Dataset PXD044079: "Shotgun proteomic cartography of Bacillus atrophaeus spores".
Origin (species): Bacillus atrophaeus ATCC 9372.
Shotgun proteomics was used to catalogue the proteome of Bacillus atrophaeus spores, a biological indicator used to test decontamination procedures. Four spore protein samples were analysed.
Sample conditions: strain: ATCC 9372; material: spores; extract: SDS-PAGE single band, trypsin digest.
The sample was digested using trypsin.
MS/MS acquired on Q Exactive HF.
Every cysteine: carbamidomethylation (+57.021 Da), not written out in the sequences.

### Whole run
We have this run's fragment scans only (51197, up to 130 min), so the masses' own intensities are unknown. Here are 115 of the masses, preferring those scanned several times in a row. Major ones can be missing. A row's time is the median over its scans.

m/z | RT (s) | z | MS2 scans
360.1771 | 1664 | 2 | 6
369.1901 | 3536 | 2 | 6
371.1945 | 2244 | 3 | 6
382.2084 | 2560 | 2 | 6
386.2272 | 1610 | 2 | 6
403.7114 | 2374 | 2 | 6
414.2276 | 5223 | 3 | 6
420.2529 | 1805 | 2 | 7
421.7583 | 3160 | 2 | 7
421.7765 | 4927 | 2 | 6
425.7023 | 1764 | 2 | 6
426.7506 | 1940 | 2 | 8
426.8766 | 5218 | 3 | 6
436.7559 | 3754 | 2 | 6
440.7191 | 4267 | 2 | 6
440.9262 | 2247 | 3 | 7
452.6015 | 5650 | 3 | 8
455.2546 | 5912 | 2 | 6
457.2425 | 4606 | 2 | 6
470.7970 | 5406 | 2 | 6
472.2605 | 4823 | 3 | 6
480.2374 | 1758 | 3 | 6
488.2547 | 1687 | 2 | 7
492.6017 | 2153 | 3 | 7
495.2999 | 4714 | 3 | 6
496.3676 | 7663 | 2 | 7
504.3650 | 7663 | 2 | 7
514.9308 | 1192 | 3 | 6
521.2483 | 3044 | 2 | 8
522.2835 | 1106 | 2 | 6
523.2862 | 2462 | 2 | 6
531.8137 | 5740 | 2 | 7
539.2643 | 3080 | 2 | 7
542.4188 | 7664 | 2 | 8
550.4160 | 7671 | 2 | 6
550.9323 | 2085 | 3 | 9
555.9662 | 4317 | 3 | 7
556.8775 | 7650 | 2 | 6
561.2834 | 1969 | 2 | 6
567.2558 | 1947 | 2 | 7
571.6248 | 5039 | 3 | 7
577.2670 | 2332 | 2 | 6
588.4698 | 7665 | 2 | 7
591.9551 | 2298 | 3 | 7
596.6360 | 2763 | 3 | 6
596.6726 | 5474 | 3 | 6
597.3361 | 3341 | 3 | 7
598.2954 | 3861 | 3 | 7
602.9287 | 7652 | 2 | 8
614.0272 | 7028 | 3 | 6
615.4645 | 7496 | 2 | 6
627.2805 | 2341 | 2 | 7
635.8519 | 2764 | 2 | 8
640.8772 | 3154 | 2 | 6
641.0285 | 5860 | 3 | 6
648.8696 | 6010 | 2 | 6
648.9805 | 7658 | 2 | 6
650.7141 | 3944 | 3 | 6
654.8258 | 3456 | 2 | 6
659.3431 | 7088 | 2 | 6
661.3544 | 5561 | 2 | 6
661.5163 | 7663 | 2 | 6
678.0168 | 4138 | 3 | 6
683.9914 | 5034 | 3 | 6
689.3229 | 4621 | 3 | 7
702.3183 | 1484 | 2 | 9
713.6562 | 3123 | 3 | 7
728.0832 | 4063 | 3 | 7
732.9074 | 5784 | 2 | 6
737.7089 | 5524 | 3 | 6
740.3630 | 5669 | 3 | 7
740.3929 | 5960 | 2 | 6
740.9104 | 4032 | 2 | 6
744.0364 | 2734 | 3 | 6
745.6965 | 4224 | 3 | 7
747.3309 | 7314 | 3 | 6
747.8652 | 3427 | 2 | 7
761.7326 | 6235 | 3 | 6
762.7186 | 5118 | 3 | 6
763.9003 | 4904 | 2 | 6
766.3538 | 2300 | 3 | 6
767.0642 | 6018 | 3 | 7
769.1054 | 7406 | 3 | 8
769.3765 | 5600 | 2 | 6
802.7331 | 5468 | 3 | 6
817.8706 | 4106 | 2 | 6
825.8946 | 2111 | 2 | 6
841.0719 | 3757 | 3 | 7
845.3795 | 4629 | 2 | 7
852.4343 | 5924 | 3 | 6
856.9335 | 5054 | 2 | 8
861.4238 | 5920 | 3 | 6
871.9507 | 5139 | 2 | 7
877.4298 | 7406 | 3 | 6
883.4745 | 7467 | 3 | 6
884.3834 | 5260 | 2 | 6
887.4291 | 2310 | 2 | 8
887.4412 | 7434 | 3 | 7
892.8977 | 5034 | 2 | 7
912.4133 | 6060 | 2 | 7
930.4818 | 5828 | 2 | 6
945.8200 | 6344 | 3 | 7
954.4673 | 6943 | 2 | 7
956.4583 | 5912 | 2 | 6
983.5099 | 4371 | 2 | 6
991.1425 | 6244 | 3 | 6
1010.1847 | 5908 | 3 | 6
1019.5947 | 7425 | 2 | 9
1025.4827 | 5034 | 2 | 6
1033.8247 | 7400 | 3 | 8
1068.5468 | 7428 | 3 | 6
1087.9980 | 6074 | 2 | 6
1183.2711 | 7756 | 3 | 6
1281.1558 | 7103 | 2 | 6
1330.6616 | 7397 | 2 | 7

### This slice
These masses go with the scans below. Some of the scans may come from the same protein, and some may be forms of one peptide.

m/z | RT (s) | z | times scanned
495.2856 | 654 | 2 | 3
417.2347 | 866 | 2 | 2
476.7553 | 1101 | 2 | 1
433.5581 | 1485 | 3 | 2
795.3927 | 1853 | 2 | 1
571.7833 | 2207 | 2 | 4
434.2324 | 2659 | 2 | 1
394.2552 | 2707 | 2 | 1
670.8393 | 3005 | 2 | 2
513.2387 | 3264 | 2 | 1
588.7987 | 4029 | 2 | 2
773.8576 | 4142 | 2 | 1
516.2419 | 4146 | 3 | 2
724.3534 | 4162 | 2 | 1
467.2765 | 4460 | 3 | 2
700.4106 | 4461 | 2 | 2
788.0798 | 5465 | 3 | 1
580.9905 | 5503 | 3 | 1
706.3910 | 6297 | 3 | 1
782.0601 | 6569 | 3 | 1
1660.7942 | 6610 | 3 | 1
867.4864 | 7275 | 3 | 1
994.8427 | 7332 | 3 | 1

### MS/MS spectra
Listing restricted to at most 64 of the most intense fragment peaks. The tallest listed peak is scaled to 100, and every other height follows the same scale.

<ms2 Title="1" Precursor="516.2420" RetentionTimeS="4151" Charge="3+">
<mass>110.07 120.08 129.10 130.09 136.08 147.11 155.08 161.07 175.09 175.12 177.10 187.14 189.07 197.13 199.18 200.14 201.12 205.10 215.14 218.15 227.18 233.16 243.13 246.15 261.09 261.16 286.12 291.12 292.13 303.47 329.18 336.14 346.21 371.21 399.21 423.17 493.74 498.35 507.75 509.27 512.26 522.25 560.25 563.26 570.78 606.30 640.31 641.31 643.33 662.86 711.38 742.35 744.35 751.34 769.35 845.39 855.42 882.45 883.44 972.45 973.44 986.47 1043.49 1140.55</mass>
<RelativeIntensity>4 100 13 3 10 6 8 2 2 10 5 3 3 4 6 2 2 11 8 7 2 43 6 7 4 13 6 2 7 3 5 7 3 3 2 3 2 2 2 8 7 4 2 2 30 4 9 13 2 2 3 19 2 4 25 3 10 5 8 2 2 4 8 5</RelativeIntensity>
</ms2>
Possible identities:
* FGMAPGMLTEHEAR [99%]
Peaks accounted for: 110.07 = H immonium, 120.08 = F immonium, 155.08 = PG internal, 161.07 = GM-CO internal, 175.12 = y1+, 177.10 = a2+, 187.14 = LT-CO internal, 189.07 = GM internal, 197.13 = LT-H2O internal, 205.10 = b2+, 215.14 = LT internal, 246.15 = y2+, 286.12 = PGM internal, 336.14 = b3+, 399.21 = PGML internal, 493.74 = y8++, 512.26 = y4+, 522.25 = y9++, 570.78 = y10++, 606.30 = y11++, 641.31 = y5+, 742.35 = y6+, 855.42 = y7+, 986.47 = y8+, 1043.49 = y9+, 1140.55 = y10+

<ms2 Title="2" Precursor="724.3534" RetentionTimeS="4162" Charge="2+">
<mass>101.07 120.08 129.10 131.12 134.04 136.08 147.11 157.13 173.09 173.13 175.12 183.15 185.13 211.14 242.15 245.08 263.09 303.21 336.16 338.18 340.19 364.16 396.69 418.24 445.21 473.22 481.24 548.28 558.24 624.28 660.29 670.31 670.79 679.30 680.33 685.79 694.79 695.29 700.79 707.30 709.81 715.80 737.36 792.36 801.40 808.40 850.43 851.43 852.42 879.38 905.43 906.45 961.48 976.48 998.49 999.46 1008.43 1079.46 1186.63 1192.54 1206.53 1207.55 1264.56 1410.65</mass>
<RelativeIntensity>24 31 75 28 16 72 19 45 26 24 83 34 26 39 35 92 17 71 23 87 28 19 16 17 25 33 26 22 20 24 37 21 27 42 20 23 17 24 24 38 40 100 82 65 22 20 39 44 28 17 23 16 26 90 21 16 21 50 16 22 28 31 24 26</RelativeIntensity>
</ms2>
Possible identities:
* LQTEAISFHMDR [99%]
Peaks accounted for: 101.07 = Q immonium, 120.08 = F immonium, 175.12 = y1+, 242.15 = b2+, 558.24 = y4+, 792.36 = y6+, 905.43 = y7+, 976.48 = y8+
Another precursor seems to contribute: KTAENDGYEAIQLGFDDKR (3+, m/z 724.02): 303.21 = y2+, 418.24 = y3+, 737.36 = y6+, 879.38 = b8+, 1008.43 = b9+, 1192.54 = b11+

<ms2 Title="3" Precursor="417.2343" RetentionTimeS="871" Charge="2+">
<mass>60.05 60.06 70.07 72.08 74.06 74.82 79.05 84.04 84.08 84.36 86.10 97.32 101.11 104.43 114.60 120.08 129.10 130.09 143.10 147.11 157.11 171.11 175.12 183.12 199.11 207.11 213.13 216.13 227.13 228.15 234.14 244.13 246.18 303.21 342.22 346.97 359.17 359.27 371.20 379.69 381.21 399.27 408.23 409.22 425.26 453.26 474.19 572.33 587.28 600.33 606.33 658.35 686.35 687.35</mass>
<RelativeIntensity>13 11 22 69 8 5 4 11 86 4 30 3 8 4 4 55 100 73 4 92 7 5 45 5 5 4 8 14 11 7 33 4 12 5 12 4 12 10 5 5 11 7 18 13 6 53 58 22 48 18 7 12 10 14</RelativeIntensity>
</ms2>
Possible identities:
* RAPQFSK [99%]
Peaks accounted for: 60.05 = S immonium, 70.07 = P immonium, 84.04 = Q-NH3 immonium, 84.08 = K-NH3 immonium, 101.11 = K immonium, 120.08 = F immonium, 129.10 = y1-H2O+, 130.09 = y1-NH3+, 147.11 = y1+, 216.13 = y2-H2O+, 227.13 = b4++, 228.15 = b2+, 234.14 = y2+, 381.21 = y3+, 408.23 = precursor-H2O++, 425.26 = a4+, 453.26 = b4+, 572.33 = a5+, 600.33 = b5+, 606.33 = y5+, 687.35 = b6+

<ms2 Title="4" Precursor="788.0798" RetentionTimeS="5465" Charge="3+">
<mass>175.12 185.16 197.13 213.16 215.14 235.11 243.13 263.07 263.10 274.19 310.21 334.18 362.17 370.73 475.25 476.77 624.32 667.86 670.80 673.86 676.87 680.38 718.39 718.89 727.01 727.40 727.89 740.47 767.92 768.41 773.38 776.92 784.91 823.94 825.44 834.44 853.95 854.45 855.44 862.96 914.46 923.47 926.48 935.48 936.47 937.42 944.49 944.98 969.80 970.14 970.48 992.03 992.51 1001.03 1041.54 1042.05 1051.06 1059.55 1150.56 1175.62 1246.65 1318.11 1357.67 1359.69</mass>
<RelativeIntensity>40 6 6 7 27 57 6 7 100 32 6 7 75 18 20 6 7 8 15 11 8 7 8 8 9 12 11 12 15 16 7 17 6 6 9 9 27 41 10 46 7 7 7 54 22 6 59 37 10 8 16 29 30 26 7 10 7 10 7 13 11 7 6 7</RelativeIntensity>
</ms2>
Possible identities:
* DFVLYGDVTGETLPDGRPVRR [99%]
Peaks accounted for: 175.12 = y1+, 185.16 = VL-CO internal, 197.13 = PV internal, 213.16 = VL internal, 215.14 = TL internal, 235.11 = a2+, 263.10 = b2+, 334.18 = a3+, 362.17 = b3+, 370.73 = y6++, 475.25 = b4+, 476.77 = y8++, 667.86 = y12-H2O++, 676.87 = y12++, 718.39 = y13-H2O++, 718.89 = y13-NH3++, 727.40 = y13++, 740.47 = y6+, 767.92 = y14-H2O++, 768.41 = y14-NH3++, 776.92 = y14++, 825.44 = y15-H2O++, 834.44 = y15++, 853.95 = y16-H2O++, 854.45 = y16-NH3++, 862.96 = y16++, 935.48 = y17-H2O++, 944.49 = y17++, 992.03 = y18-H2O++, 992.51 = y18-NH3++, 1001.03 = y18++, 1041.54 = y19-H2O++, 1042.05 = y19-NH3++

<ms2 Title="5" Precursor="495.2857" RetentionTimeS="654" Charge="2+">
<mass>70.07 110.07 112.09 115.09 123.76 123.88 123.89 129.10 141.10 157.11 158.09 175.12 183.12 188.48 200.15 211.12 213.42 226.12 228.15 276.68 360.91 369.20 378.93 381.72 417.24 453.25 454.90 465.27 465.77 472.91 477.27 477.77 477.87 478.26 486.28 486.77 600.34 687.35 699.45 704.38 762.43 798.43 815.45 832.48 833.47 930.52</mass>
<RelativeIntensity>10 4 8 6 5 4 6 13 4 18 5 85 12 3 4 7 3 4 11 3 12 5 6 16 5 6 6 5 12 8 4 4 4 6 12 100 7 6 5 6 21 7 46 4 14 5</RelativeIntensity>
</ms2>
Against scan 3, this peptide measures about 156.10 Da heavier. Shared peaks include scan 3's b2+, b4+ and b6+. Shifted by that mass: that scan's y5+ to 762.43 (y6+ here).
Possible identities:
* RAPQFSKR [99%]
Peaks accounted for: 70.07 = P immonium, 112.09 = R-NH3 immonium, 157.11 = y1-H2O+, 158.09 = y1-NH3+, 175.12 = y1+, 200.15 = a2+, 211.12 = b2-NH3+, 226.12 = PQ internal, 228.15 = b2+, 381.72 = y6++, 417.24 = y7++, 453.25 = b4+, 486.28 = precursor-H2O++, 486.77 = precursor-NH3++, 687.35 = b6+, 762.43 = y6+, 798.43 = b7-NH3+, 815.45 = b7+, 833.47 = y7+

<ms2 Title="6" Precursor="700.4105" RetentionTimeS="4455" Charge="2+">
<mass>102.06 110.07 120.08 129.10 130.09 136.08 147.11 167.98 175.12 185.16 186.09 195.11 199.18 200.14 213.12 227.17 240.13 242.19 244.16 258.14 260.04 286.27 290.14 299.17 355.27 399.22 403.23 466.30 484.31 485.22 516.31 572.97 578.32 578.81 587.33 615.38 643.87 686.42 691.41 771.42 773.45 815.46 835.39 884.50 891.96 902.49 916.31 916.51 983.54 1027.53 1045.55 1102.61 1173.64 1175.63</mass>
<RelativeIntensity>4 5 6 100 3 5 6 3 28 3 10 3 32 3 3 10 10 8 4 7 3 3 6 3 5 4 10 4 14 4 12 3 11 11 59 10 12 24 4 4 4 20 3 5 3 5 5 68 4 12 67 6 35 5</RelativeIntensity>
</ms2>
Possible identities:
* LLKETEAVILDR [99%]
Peaks accounted for: 102.06 = E immonium, 175.12 = y1+, 199.18 = a2+, 227.17 = b2+, 240.13 = KE-H2O internal, 242.19 = LK internal, 258.14 = KE internal, 290.14 = y2+, 355.27 = b3+, 399.22 = y7-H2O++, 403.23 = y3+, 466.30 = b4-H2O+, 484.31 = b4+, 516.31 = y4+, 578.32 = y10-H2O++, 578.81 = y10-NH3++, 587.33 = y10++, 615.38 = y5+, 643.87 = y11++, 686.42 = y6+, 815.46 = y7+, 884.50 = b8+, 916.51 = y8+, 1027.53 = y9-H2O+, 1045.55 = y9+, 1173.64 = y10+
Another precursor seems to contribute: ANITVETVNQAIK (2+, m/z 700.89): 147.11 = y1+, 186.09 = b2+, 299.17 = b3+, 773.45 = y7+, 902.49 = y8+, 1102.61 = y10+

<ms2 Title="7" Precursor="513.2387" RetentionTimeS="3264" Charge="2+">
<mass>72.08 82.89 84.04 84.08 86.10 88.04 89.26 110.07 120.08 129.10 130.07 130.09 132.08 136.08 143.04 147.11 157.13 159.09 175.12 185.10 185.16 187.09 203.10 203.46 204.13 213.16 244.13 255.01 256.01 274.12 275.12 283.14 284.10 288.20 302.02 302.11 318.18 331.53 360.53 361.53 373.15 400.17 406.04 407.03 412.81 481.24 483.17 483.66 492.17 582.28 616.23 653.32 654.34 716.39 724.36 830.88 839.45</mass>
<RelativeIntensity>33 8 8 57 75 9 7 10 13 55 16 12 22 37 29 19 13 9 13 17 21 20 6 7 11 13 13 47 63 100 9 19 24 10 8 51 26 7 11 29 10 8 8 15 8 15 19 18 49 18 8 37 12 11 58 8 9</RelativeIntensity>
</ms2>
Possible identities:
* DWAATYNGK [99%]
Peaks accounted for: 84.08 = K-NH3 immonium, 88.04 = a1+, 129.10 = y1-H2O+, 130.09 = y1-NH3+, 136.08 = Y immonium, 147.11 = y1+, 159.09 = W immonium, 204.13 = y2+, 244.13 = AAT internal, 274.12 = a2+, 284.10 = b2-H2O+, 302.11 = b2+, 318.18 = y3+, 373.15 = b3+, 481.24 = y4+, 582.28 = y5+, 653.32 = y6+, 724.36 = y7+

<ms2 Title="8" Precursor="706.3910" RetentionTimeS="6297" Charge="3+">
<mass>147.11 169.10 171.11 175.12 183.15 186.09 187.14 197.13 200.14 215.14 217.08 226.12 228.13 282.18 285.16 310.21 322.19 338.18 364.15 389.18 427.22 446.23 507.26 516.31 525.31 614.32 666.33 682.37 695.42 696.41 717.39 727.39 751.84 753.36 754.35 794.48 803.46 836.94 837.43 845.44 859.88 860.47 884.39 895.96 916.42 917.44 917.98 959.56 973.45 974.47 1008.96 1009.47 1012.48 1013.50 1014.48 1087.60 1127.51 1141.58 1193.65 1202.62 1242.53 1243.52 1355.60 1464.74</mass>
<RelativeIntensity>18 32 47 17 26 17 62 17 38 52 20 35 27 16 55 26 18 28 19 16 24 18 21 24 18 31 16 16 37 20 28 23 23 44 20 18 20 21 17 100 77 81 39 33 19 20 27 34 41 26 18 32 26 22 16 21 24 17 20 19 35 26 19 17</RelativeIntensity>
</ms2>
Possible identities:
* APLYDILHNGDLVVAHAGIK with an M+1 precursor [90%]
Peaks accounted for: 147.11 = y1+, 169.10 = b2+, 282.18 = b3+, 525.31 = y5+, 682.37 = y19+++, 794.48 = y8+, 1193.65 = y12+

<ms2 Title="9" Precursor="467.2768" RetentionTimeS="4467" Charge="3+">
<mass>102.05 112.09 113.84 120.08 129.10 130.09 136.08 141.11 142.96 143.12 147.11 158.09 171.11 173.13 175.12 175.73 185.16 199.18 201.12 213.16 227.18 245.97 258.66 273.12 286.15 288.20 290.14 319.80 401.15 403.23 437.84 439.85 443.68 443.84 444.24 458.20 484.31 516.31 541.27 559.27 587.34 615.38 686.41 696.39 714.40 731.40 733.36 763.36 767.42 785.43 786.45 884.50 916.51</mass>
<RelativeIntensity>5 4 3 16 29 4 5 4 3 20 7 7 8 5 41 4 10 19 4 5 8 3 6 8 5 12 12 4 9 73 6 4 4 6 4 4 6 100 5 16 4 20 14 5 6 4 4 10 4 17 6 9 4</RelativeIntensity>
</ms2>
The same neutral mass as scan 6, at another charge and at about the same time. Recurring here: scan 6's b8+, y1+, y2+, y3+, y4+, y5+, y6+ and y8+.
Possible identities:
* LLKETEAVILDR [99%]
Peaks accounted for: 102.05 = E immonium, 112.09 = R-NH3 immonium, 143.12 = AV-CO internal, 158.09 = y1-NH3+, 171.11 = AV internal, 175.12 = y1+, 185.16 = VI-CO internal, 199.18 = a2+, 213.16 = VI internal, 227.18 = b2+, 258.66 = y4++, 273.12 = y2-NH3+, 290.14 = y2+, 403.23 = y3+, 484.31 = b4+, 516.31 = y4+, 615.38 = y5+, 686.41 = y6+, 696.39 = b6-H2O+, 714.40 = b6+, 767.42 = b7-H2O+, 785.43 = b7+, 884.50 = b8+, 916.51 = y8+

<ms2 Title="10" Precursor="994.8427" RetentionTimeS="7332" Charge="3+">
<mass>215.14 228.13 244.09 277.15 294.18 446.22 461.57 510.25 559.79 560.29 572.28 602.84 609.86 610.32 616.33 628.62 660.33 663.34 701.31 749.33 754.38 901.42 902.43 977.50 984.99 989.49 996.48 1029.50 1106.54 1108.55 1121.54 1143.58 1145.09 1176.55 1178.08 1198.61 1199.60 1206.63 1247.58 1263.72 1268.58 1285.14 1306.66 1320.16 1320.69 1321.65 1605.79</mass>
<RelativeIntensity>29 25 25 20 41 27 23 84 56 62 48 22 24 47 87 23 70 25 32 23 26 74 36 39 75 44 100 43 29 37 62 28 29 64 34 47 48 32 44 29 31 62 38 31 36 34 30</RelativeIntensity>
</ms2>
Possible identities:
* ETIANVLGRPLVLDDEAFQSIEDYFK [90%]
Peaks accounted for: 277.15 = y2-NH3+, 294.18 = y2+, 610.32 = b6-H2O+, 701.31 = y5+, 901.42 = y7+, 977.50 = b18++, 1029.50 = y8+, 1121.54 = y19++, 1176.55 = y9+, 1178.08 = y20++, 1247.58 = y10+, 1263.72 = b12+, 1320.16 = y23++

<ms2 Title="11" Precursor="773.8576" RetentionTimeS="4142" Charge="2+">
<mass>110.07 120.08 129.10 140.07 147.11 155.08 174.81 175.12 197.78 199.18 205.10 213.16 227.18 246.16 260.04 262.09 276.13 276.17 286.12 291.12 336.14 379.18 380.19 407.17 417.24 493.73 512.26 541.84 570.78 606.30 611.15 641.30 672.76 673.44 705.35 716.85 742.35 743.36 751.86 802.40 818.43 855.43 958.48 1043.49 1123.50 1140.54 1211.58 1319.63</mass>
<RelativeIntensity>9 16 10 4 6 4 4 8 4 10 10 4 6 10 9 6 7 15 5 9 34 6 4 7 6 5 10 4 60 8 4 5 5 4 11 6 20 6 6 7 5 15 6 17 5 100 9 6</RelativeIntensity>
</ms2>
The same neutral mass as scan 1, in a different charge state and at about the same time. Recurring here: scan 1's y5+, y6+, y7+, y8++, y9+, y10+, y10++ and y11++.
Possible identities:
* FGMAPGMLTEHEAR [99%]
Peaks accounted for: 110.07 = H immonium, 120.08 = F immonium, 155.08 = PG internal, 175.12 = y1+, 205.10 = b2+, 246.16 = y2+, 286.12 = PGM internal, 336.14 = b3+, 379.18 = a4+, 407.17 = b4+, 493.73 = y8++, 512.26 = y4+, 570.78 = y10++, 606.30 = y11++, 641.30 = y5+, 742.35 = y6+, 855.43 = y7+, 1043.49 = y9+, 1140.54 = y10+, 1211.58 = y11+

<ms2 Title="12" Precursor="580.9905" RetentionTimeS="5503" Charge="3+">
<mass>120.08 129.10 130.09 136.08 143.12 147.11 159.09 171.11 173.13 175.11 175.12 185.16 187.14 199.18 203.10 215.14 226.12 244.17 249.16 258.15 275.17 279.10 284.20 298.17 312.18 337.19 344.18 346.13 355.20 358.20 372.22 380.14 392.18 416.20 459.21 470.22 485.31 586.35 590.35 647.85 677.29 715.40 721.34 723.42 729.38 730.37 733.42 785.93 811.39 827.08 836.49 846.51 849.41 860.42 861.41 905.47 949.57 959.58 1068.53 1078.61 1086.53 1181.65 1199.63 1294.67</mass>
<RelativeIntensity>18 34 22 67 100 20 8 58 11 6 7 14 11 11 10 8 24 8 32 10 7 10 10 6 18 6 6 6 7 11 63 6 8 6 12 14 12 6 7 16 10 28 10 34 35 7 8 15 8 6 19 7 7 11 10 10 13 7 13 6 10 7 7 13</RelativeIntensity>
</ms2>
Possible identities:
* AVLYDTELLHTLPQK [99%]
Peaks accounted for: 129.10 = y1-H2O+, 130.09 = y1-NH3+, 136.08 = Y immonium, 143.12 = a2+, 147.11 = y1+, 171.11 = b2+, 187.14 = TL-CO internal, 215.14 = TL internal, 226.12 = PQ internal, 258.15 = y2-NH3+, 275.17 = y2+, 279.10 = YD internal, 284.20 = b3+, 344.18 = TEL internal, 346.13 = DTE internal, 355.20 = y3-NH3+, 372.22 = y3+, 380.14 = YDT internal, 392.18 = LYD internal, 459.21 = DTEL internal, 485.31 = y4+, 586.35 = y5+, 590.35 = y10++, 647.85 = y11++, 723.42 = y6+, 729.38 = y12++, 785.93 = y13++, 836.49 = y7+, 905.47 = b8+, 949.57 = y8+, 1078.61 = y9+

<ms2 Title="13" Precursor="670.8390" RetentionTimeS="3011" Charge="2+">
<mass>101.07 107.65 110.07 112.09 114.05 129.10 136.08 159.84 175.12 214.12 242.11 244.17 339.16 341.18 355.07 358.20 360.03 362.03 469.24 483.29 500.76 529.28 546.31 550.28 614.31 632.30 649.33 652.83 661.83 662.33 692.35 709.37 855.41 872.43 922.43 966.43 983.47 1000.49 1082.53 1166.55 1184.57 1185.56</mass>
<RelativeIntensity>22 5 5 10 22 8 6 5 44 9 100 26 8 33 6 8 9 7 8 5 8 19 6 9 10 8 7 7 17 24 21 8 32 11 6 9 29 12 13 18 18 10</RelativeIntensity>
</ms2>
Possible identities:
* (ac)-AQVQYYGTGRR [99%]
Peaks accounted for: 101.07 = Q immonium, 112.09 = R-NH3 immonium, 114.05 = b1+, 136.08 = Y immonium, 175.12 = y1+, 214.12 = a2+, 242.11 = b2+, 341.18 = b3+, 469.24 = b4+, 500.76 = y8++, 529.28 = y5-NH3+, 546.31 = y5+, 550.28 = y9++, 614.31 = y10++, 632.30 = b5+, 661.83 = precursor-H2O++, 662.33 = precursor-NH3++, 692.35 = y6-NH3+, 709.37 = y6+, 855.41 = y7-NH3+, 872.43 = y7+, 983.47 = y8-NH3+, 1000.49 = y8+, 1082.53 = y9-NH3+, 1166.55 = b10+

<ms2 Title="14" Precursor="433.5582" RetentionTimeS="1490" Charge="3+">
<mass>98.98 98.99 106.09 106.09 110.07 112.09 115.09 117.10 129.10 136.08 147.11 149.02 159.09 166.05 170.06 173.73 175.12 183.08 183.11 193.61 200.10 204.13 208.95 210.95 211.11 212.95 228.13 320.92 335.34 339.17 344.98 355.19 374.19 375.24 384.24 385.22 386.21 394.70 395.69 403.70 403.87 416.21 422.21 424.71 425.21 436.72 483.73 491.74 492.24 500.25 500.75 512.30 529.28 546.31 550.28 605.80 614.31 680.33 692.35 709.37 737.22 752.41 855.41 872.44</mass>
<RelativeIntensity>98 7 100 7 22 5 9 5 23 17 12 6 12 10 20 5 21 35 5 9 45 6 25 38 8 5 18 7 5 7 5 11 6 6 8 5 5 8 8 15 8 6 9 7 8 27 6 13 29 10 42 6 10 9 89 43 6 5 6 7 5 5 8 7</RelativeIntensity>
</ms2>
Against scan 13, this peptide measures about 42.01 Da lighter. The peaks in common include scan 13's y1+, y5+, y6+, y7+, y8++, y9++ and y10++. Shifted by that mass: scan 13's b2+ to 200.10.
Possible identities:
* AQVQYYGTGRR [99%]
Peaks accounted for: 112.09 = R-NH3 immonium, 136.08 = Y immonium, 175.12 = y1+, 183.08 = b2-NH3+, 200.10 = b2+, 228.13 = QV internal, 355.19 = y6++, 436.72 = y7++, 491.74 = y8-H2O++, 492.24 = y8-NH3++, 500.75 = y8++, 529.28 = y5-NH3+, 546.31 = y5+, 550.28 = y9++, 605.80 = y10-NH3++, 614.31 = y10++, 692.35 = y6-NH3+, 709.37 = y6+, 855.41 = y7-NH3+, 872.44 = y7+

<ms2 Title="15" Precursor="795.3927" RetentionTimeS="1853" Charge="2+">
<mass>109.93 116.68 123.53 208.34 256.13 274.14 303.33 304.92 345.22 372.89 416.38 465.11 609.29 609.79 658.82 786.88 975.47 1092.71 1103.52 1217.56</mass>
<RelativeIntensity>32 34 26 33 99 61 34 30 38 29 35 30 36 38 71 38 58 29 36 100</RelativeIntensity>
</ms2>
Possible identities:
* SSVVNQDEKEEGIR [90%]
Peaks accounted for: 256.13 = b3-H2O+, 274.14 = b3+, 345.22 = y3+, 609.29 = y10++, 609.79 = y10++ iso1, 658.82 = y11++, 975.47 = y8+, 1103.52 = y9+, 1217.56 = y10+

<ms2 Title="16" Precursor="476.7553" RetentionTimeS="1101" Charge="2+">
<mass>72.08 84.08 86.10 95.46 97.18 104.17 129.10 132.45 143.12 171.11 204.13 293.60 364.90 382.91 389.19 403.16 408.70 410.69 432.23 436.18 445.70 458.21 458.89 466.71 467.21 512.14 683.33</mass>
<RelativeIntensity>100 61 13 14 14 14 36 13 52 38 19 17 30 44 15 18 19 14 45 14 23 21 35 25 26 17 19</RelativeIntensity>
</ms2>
Possible identities:
* VAVNHPMGK [99%]
Peaks accounted for: 72.08 = V immonium, 84.08 = K-NH3 immonium, 129.10 = y1-H2O+, 143.12 = a2+, 171.11 = b2+, 204.13 = y2+, 432.23 = y4+, 683.33 = y6+

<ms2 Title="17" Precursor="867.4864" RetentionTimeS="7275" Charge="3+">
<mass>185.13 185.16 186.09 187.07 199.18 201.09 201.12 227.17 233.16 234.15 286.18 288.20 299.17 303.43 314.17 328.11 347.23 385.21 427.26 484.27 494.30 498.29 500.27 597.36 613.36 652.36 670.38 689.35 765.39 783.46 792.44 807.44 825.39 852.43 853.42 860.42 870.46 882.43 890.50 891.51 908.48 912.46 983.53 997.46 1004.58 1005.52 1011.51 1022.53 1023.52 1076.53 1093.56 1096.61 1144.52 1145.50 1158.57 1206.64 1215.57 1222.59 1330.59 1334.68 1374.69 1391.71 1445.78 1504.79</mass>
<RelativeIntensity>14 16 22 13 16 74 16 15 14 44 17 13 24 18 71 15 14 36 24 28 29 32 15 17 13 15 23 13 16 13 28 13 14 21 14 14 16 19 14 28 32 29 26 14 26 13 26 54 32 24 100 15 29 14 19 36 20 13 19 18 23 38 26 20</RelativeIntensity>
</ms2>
Possible identities:
* AEIIAVGSELLLGQIANTNAQFISK [90%]
Peaks accounted for: 185.13 = IA internal, 186.09 = GQ internal, 199.18 = II-CO internal, 201.09 = b2+, 201.12 = IS internal, 227.17 = II internal, 234.15 = y2+, 286.18 = a3+, 299.17 = LGQ internal, 314.17 = b3+, 347.23 = y3+, 427.26 = b4+, 494.30 = y4+, 498.29 = b5+, 597.36 = b6+, 807.44 = y7+, 852.43 = b9-H2O+, 870.46 = b9+, 908.48 = y8+, 983.53 = b10+, 1005.52 = y9-NH3+, 1022.53 = y9+, 1076.53 = y10-NH3+, 1093.56 = y10+, 1096.61 = b11+, 1206.64 = y11+, 1334.68 = y12+, 1374.69 = y13-NH3+, 1391.71 = y13+, 1504.79 = y14+
Another precursor seems to contribute: VSHLNDVFVFIDAFDYQLSESR (3+, m/z 867.76): 765.39 = b7+, 882.43 = y7+, 912.46 = b8+, 997.46 = y8+, 1144.52 = y9+, 1330.59 = y11+

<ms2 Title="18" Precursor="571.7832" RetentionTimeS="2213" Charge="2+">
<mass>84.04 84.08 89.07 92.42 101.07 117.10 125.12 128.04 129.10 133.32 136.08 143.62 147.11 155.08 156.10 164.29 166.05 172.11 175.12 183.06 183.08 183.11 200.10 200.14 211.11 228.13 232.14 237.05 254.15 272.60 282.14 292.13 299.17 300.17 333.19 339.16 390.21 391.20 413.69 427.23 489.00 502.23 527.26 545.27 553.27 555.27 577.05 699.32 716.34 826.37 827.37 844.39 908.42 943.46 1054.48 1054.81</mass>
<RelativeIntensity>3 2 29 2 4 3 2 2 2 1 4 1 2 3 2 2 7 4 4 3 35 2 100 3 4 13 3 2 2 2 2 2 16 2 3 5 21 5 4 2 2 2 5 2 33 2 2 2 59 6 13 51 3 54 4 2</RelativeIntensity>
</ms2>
Relative to scan 14, this peptide measures about 156.10 Da lighter. The peaks in common include scan 14's b2+ and y1+. Moved by the same mass: that scan's y5+ to 390.21 (y4+ here), y6+ to 553.27 (y5+ here), y7+ to 716.34 (y6+ here).
Possible identities:
* AQVQYYGTGR [99%]
Peaks accounted for: 84.04 = Q-NH3 immonium, 101.07 = Q immonium, 136.08 = Y immonium, 172.11 = a2+, 175.12 = y1+, 183.08 = b2-NH3+, 200.10 = b2+, 228.13 = QV internal, 232.14 = y2+, 292.13 = QY internal, 299.17 = b3+, 333.19 = y3+, 390.21 = y4+, 413.69 = y7-H2O++, 427.23 = b4+, 527.26 = y9-H2O++, 553.27 = y5+, 699.32 = y6-NH3+, 716.34 = y6+, 827.37 = y7-NH3+, 844.39 = y7+, 943.46 = y8+

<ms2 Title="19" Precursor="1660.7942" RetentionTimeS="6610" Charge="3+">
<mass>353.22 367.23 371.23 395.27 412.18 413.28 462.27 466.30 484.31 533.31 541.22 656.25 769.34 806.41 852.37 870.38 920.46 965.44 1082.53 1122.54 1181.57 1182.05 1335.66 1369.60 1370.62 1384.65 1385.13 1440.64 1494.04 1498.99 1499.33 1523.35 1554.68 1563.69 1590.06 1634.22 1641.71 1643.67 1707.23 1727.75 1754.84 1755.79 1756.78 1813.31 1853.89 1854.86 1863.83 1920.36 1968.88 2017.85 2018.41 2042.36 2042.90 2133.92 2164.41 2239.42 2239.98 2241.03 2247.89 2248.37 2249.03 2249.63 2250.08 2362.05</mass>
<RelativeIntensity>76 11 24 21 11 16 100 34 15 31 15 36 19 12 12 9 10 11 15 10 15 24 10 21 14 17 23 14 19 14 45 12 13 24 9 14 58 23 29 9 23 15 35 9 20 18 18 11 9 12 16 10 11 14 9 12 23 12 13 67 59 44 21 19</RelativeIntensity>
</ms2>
Possible identities: no peptide assigned

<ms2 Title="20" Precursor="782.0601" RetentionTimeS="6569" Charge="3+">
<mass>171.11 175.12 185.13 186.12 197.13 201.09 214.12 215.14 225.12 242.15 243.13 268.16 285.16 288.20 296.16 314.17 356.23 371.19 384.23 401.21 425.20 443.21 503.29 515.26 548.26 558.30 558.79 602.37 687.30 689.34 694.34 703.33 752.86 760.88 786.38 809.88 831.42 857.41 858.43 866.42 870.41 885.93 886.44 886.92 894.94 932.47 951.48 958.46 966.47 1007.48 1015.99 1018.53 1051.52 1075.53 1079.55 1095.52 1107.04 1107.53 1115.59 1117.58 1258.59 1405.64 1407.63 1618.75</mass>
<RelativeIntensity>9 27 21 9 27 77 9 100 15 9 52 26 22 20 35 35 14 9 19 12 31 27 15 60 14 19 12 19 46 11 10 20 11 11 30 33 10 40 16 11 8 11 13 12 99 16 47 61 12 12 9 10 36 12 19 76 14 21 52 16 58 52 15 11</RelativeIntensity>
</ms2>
Possible identities:
* ELAEIGINVFYHTAVGDNPER [99%]
Peaks accounted for: 171.11 = IG internal, 175.12 = y1+, 185.13 = LA internal, 186.12 = NV-CO internal, 201.09 = AE internal, 214.12 = NV internal, 215.14 = a2+, 225.12 = b2-H2O+, 243.13 = b2+, 285.16 = GIN internal, 296.16 = b3-H2O+, 314.17 = b3+, 371.19 = AEIG internal, 401.21 = y3+, 425.20 = b4-H2O+, 443.21 = b4+, 515.26 = y4+, 548.26 = y10++, 687.30 = y6+, 703.33 = y12++, 752.86 = y13++, 786.38 = y7+, 809.88 = y14++, 857.41 = y8+, 866.42 = y15++, 885.93 = y16-H2O++, 886.44 = y16-H2O++ iso1, 894.94 = y16++, 951.48 = y17++, 958.46 = y9+, 1007.48 = y18-NH3++, 1051.52 = y19++, 1095.52 = y10+, 1258.59 = y11+, 1405.64 = y12+, 1618.75 = y14+

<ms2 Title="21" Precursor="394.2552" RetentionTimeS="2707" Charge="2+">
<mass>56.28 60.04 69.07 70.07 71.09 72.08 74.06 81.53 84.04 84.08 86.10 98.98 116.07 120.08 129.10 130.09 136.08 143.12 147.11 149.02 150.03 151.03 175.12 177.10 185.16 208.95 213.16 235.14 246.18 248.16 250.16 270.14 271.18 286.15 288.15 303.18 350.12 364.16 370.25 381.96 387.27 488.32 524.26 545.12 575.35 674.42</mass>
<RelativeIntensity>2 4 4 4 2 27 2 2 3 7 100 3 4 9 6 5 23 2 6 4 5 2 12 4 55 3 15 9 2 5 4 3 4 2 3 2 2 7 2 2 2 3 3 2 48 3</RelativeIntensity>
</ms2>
Possible identities:
* IVSTVLR [98%]
Peaks accounted for: 60.04 = S immonium, 72.08 = V immonium, 74.06 = T immonium, 86.10 = L/I immonium, 175.12 = y1+, 185.16 = a2+, 213.16 = b2+, 270.14 = VST-H2O internal, 271.18 = y2-NH3+, 288.15 = VST internal, 370.25 = y3-NH3+, 387.27 = y3+, 488.32 = y4+, 575.35 = y5+, 674.42 = y6+

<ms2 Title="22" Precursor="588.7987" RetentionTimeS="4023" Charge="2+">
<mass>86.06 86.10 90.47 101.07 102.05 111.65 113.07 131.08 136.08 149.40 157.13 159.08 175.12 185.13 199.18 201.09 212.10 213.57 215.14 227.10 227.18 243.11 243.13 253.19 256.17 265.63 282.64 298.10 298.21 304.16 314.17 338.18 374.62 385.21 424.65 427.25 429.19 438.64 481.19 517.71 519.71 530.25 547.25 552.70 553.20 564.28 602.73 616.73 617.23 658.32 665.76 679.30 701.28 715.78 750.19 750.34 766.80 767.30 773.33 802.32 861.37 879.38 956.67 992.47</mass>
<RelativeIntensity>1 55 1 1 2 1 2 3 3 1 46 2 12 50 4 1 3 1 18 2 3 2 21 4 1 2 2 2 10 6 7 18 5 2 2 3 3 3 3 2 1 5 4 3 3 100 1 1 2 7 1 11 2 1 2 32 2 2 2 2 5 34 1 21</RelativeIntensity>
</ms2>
Possible identities:
* ALLEADPEYR [99%]
Peaks accounted for: 86.10 = L/I immonium, 102.05 = E immonium, 136.08 = Y immonium, 157.13 = a2+, 175.12 = y1+, 185.13 = b2+, 199.18 = LL-CO internal, 201.09 = EA internal, 215.14 = LE-CO internal, 227.10 = PE internal, 227.18 = LL internal, 243.13 = LE internal, 298.21 = b3+, 314.17 = LEA internal, 338.18 = y2+, 427.25 = b4+, 429.19 = LEAD internal, 547.25 = y4-NH3+, 564.28 = y4+, 679.30 = y5+, 750.34 = y6+, 861.37 = y7-H2O+, 879.38 = y7+, 992.47 = y8+

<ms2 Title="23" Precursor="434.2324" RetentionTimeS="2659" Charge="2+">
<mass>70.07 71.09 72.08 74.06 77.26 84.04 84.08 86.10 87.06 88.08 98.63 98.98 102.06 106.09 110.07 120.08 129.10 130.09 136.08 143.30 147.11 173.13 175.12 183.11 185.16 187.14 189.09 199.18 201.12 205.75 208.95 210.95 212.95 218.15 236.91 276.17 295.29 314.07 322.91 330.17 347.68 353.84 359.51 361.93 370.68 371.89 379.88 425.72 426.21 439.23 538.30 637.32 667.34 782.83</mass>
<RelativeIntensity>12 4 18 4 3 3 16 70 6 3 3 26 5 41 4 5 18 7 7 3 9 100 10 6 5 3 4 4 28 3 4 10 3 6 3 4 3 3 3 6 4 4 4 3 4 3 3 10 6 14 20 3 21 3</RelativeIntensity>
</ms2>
Possible identities:
* SLEVYTR [99%]
Peaks accounted for: 72.08 = V immonium, 74.06 = T immonium, 84.04 = E-H2O immonium, 86.10 = L/I immonium, 102.06 = E immonium, 136.08 = Y immonium, 173.13 = a2+, 175.12 = y1+, 183.11 = b2-H2O+, 201.12 = b2+, 276.17 = y2+, 330.17 = b3+, 425.72 = precursor-NH3++, 439.23 = y3+, 538.30 = y4+, 667.34 = y5+

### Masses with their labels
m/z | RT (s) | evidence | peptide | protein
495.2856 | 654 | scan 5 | RAPQFSKR | rpsI
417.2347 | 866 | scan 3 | RAPQFSK | rpsI
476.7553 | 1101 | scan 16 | VAVNHPMGK | aroB
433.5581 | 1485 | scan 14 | AQVQYYGTGRR | rpsI
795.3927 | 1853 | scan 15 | SSVVNQDEKEEGIR | aroB
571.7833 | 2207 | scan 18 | AQVQYYGTGR | rpsI
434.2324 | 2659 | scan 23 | SLEVYTR | aroB
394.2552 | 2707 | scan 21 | IVSTVLR | cinA
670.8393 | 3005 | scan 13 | (ac)-AQVQYYGTGRR | rpsI
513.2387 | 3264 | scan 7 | DWAATYNGK | prpE
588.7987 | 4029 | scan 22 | ALLEADPEYR | rpsI
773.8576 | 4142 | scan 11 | FGMAPGMLTEHEAR | cinA
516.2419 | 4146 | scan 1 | FGMAPGMLTEHEAR | cinA
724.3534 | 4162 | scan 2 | LQTEAISFHMDR | aroB
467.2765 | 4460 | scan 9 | LLKETEAVILDR | cinA
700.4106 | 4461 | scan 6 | LLKETEAVILDR | cinA
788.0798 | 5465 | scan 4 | DFVLYGDVTGETLPDGRPVRR | prpE
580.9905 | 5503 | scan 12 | AVLYDTELLHTLPQK | aroB
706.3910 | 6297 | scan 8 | APLYDILHNGDLVVAHAGIK with an M+1 precursor | prpE
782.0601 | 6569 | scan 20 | ELAEIGINVFYHTAVGDNPER | cinA
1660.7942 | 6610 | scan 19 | unassigned | -
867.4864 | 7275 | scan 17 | AEIIAVGSELLLGQIANTNAQFISK | cinA
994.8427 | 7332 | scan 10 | ETIANVLGRPLVLDDEAFQSIEDYFK | cinA

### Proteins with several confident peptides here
- Scans 1, 6, 9, 10, 11, 17, 20 and 21: 6 peptides of Putative competence-damage inducible protein (cinA, A0ABM5LWH1). These scans cover residues 7-52, 83-108, 135-148, 182-188 and 239-250 of its 416 residues.
- Scans 2, 12, 15, 16 and 23: 5 peptides of 3-dehydroquinate synthase (aroB, A0ABN3ZE44). These scans cover residues 78-96, 143-151, 162-176 and 226-239 of its 362 residues.
- Scans 3, 5, 13, 14, 18 and 22: 5 peptides of Small ribosomal subunit protein uS9 (rpsI, A0ABM5M3Q0). These scans cover residues 2-12, 86-95 and 123-130 of its 130 residues.
- Scans 4, 7 and 8: 3 peptides of Bis(5'-nucleosyl)-tetraphosphatase PrpE [asymmetrical] (prpE, A0ABM5LV79). These scans cover residues 124-143 and 156-185 of its 244 residues.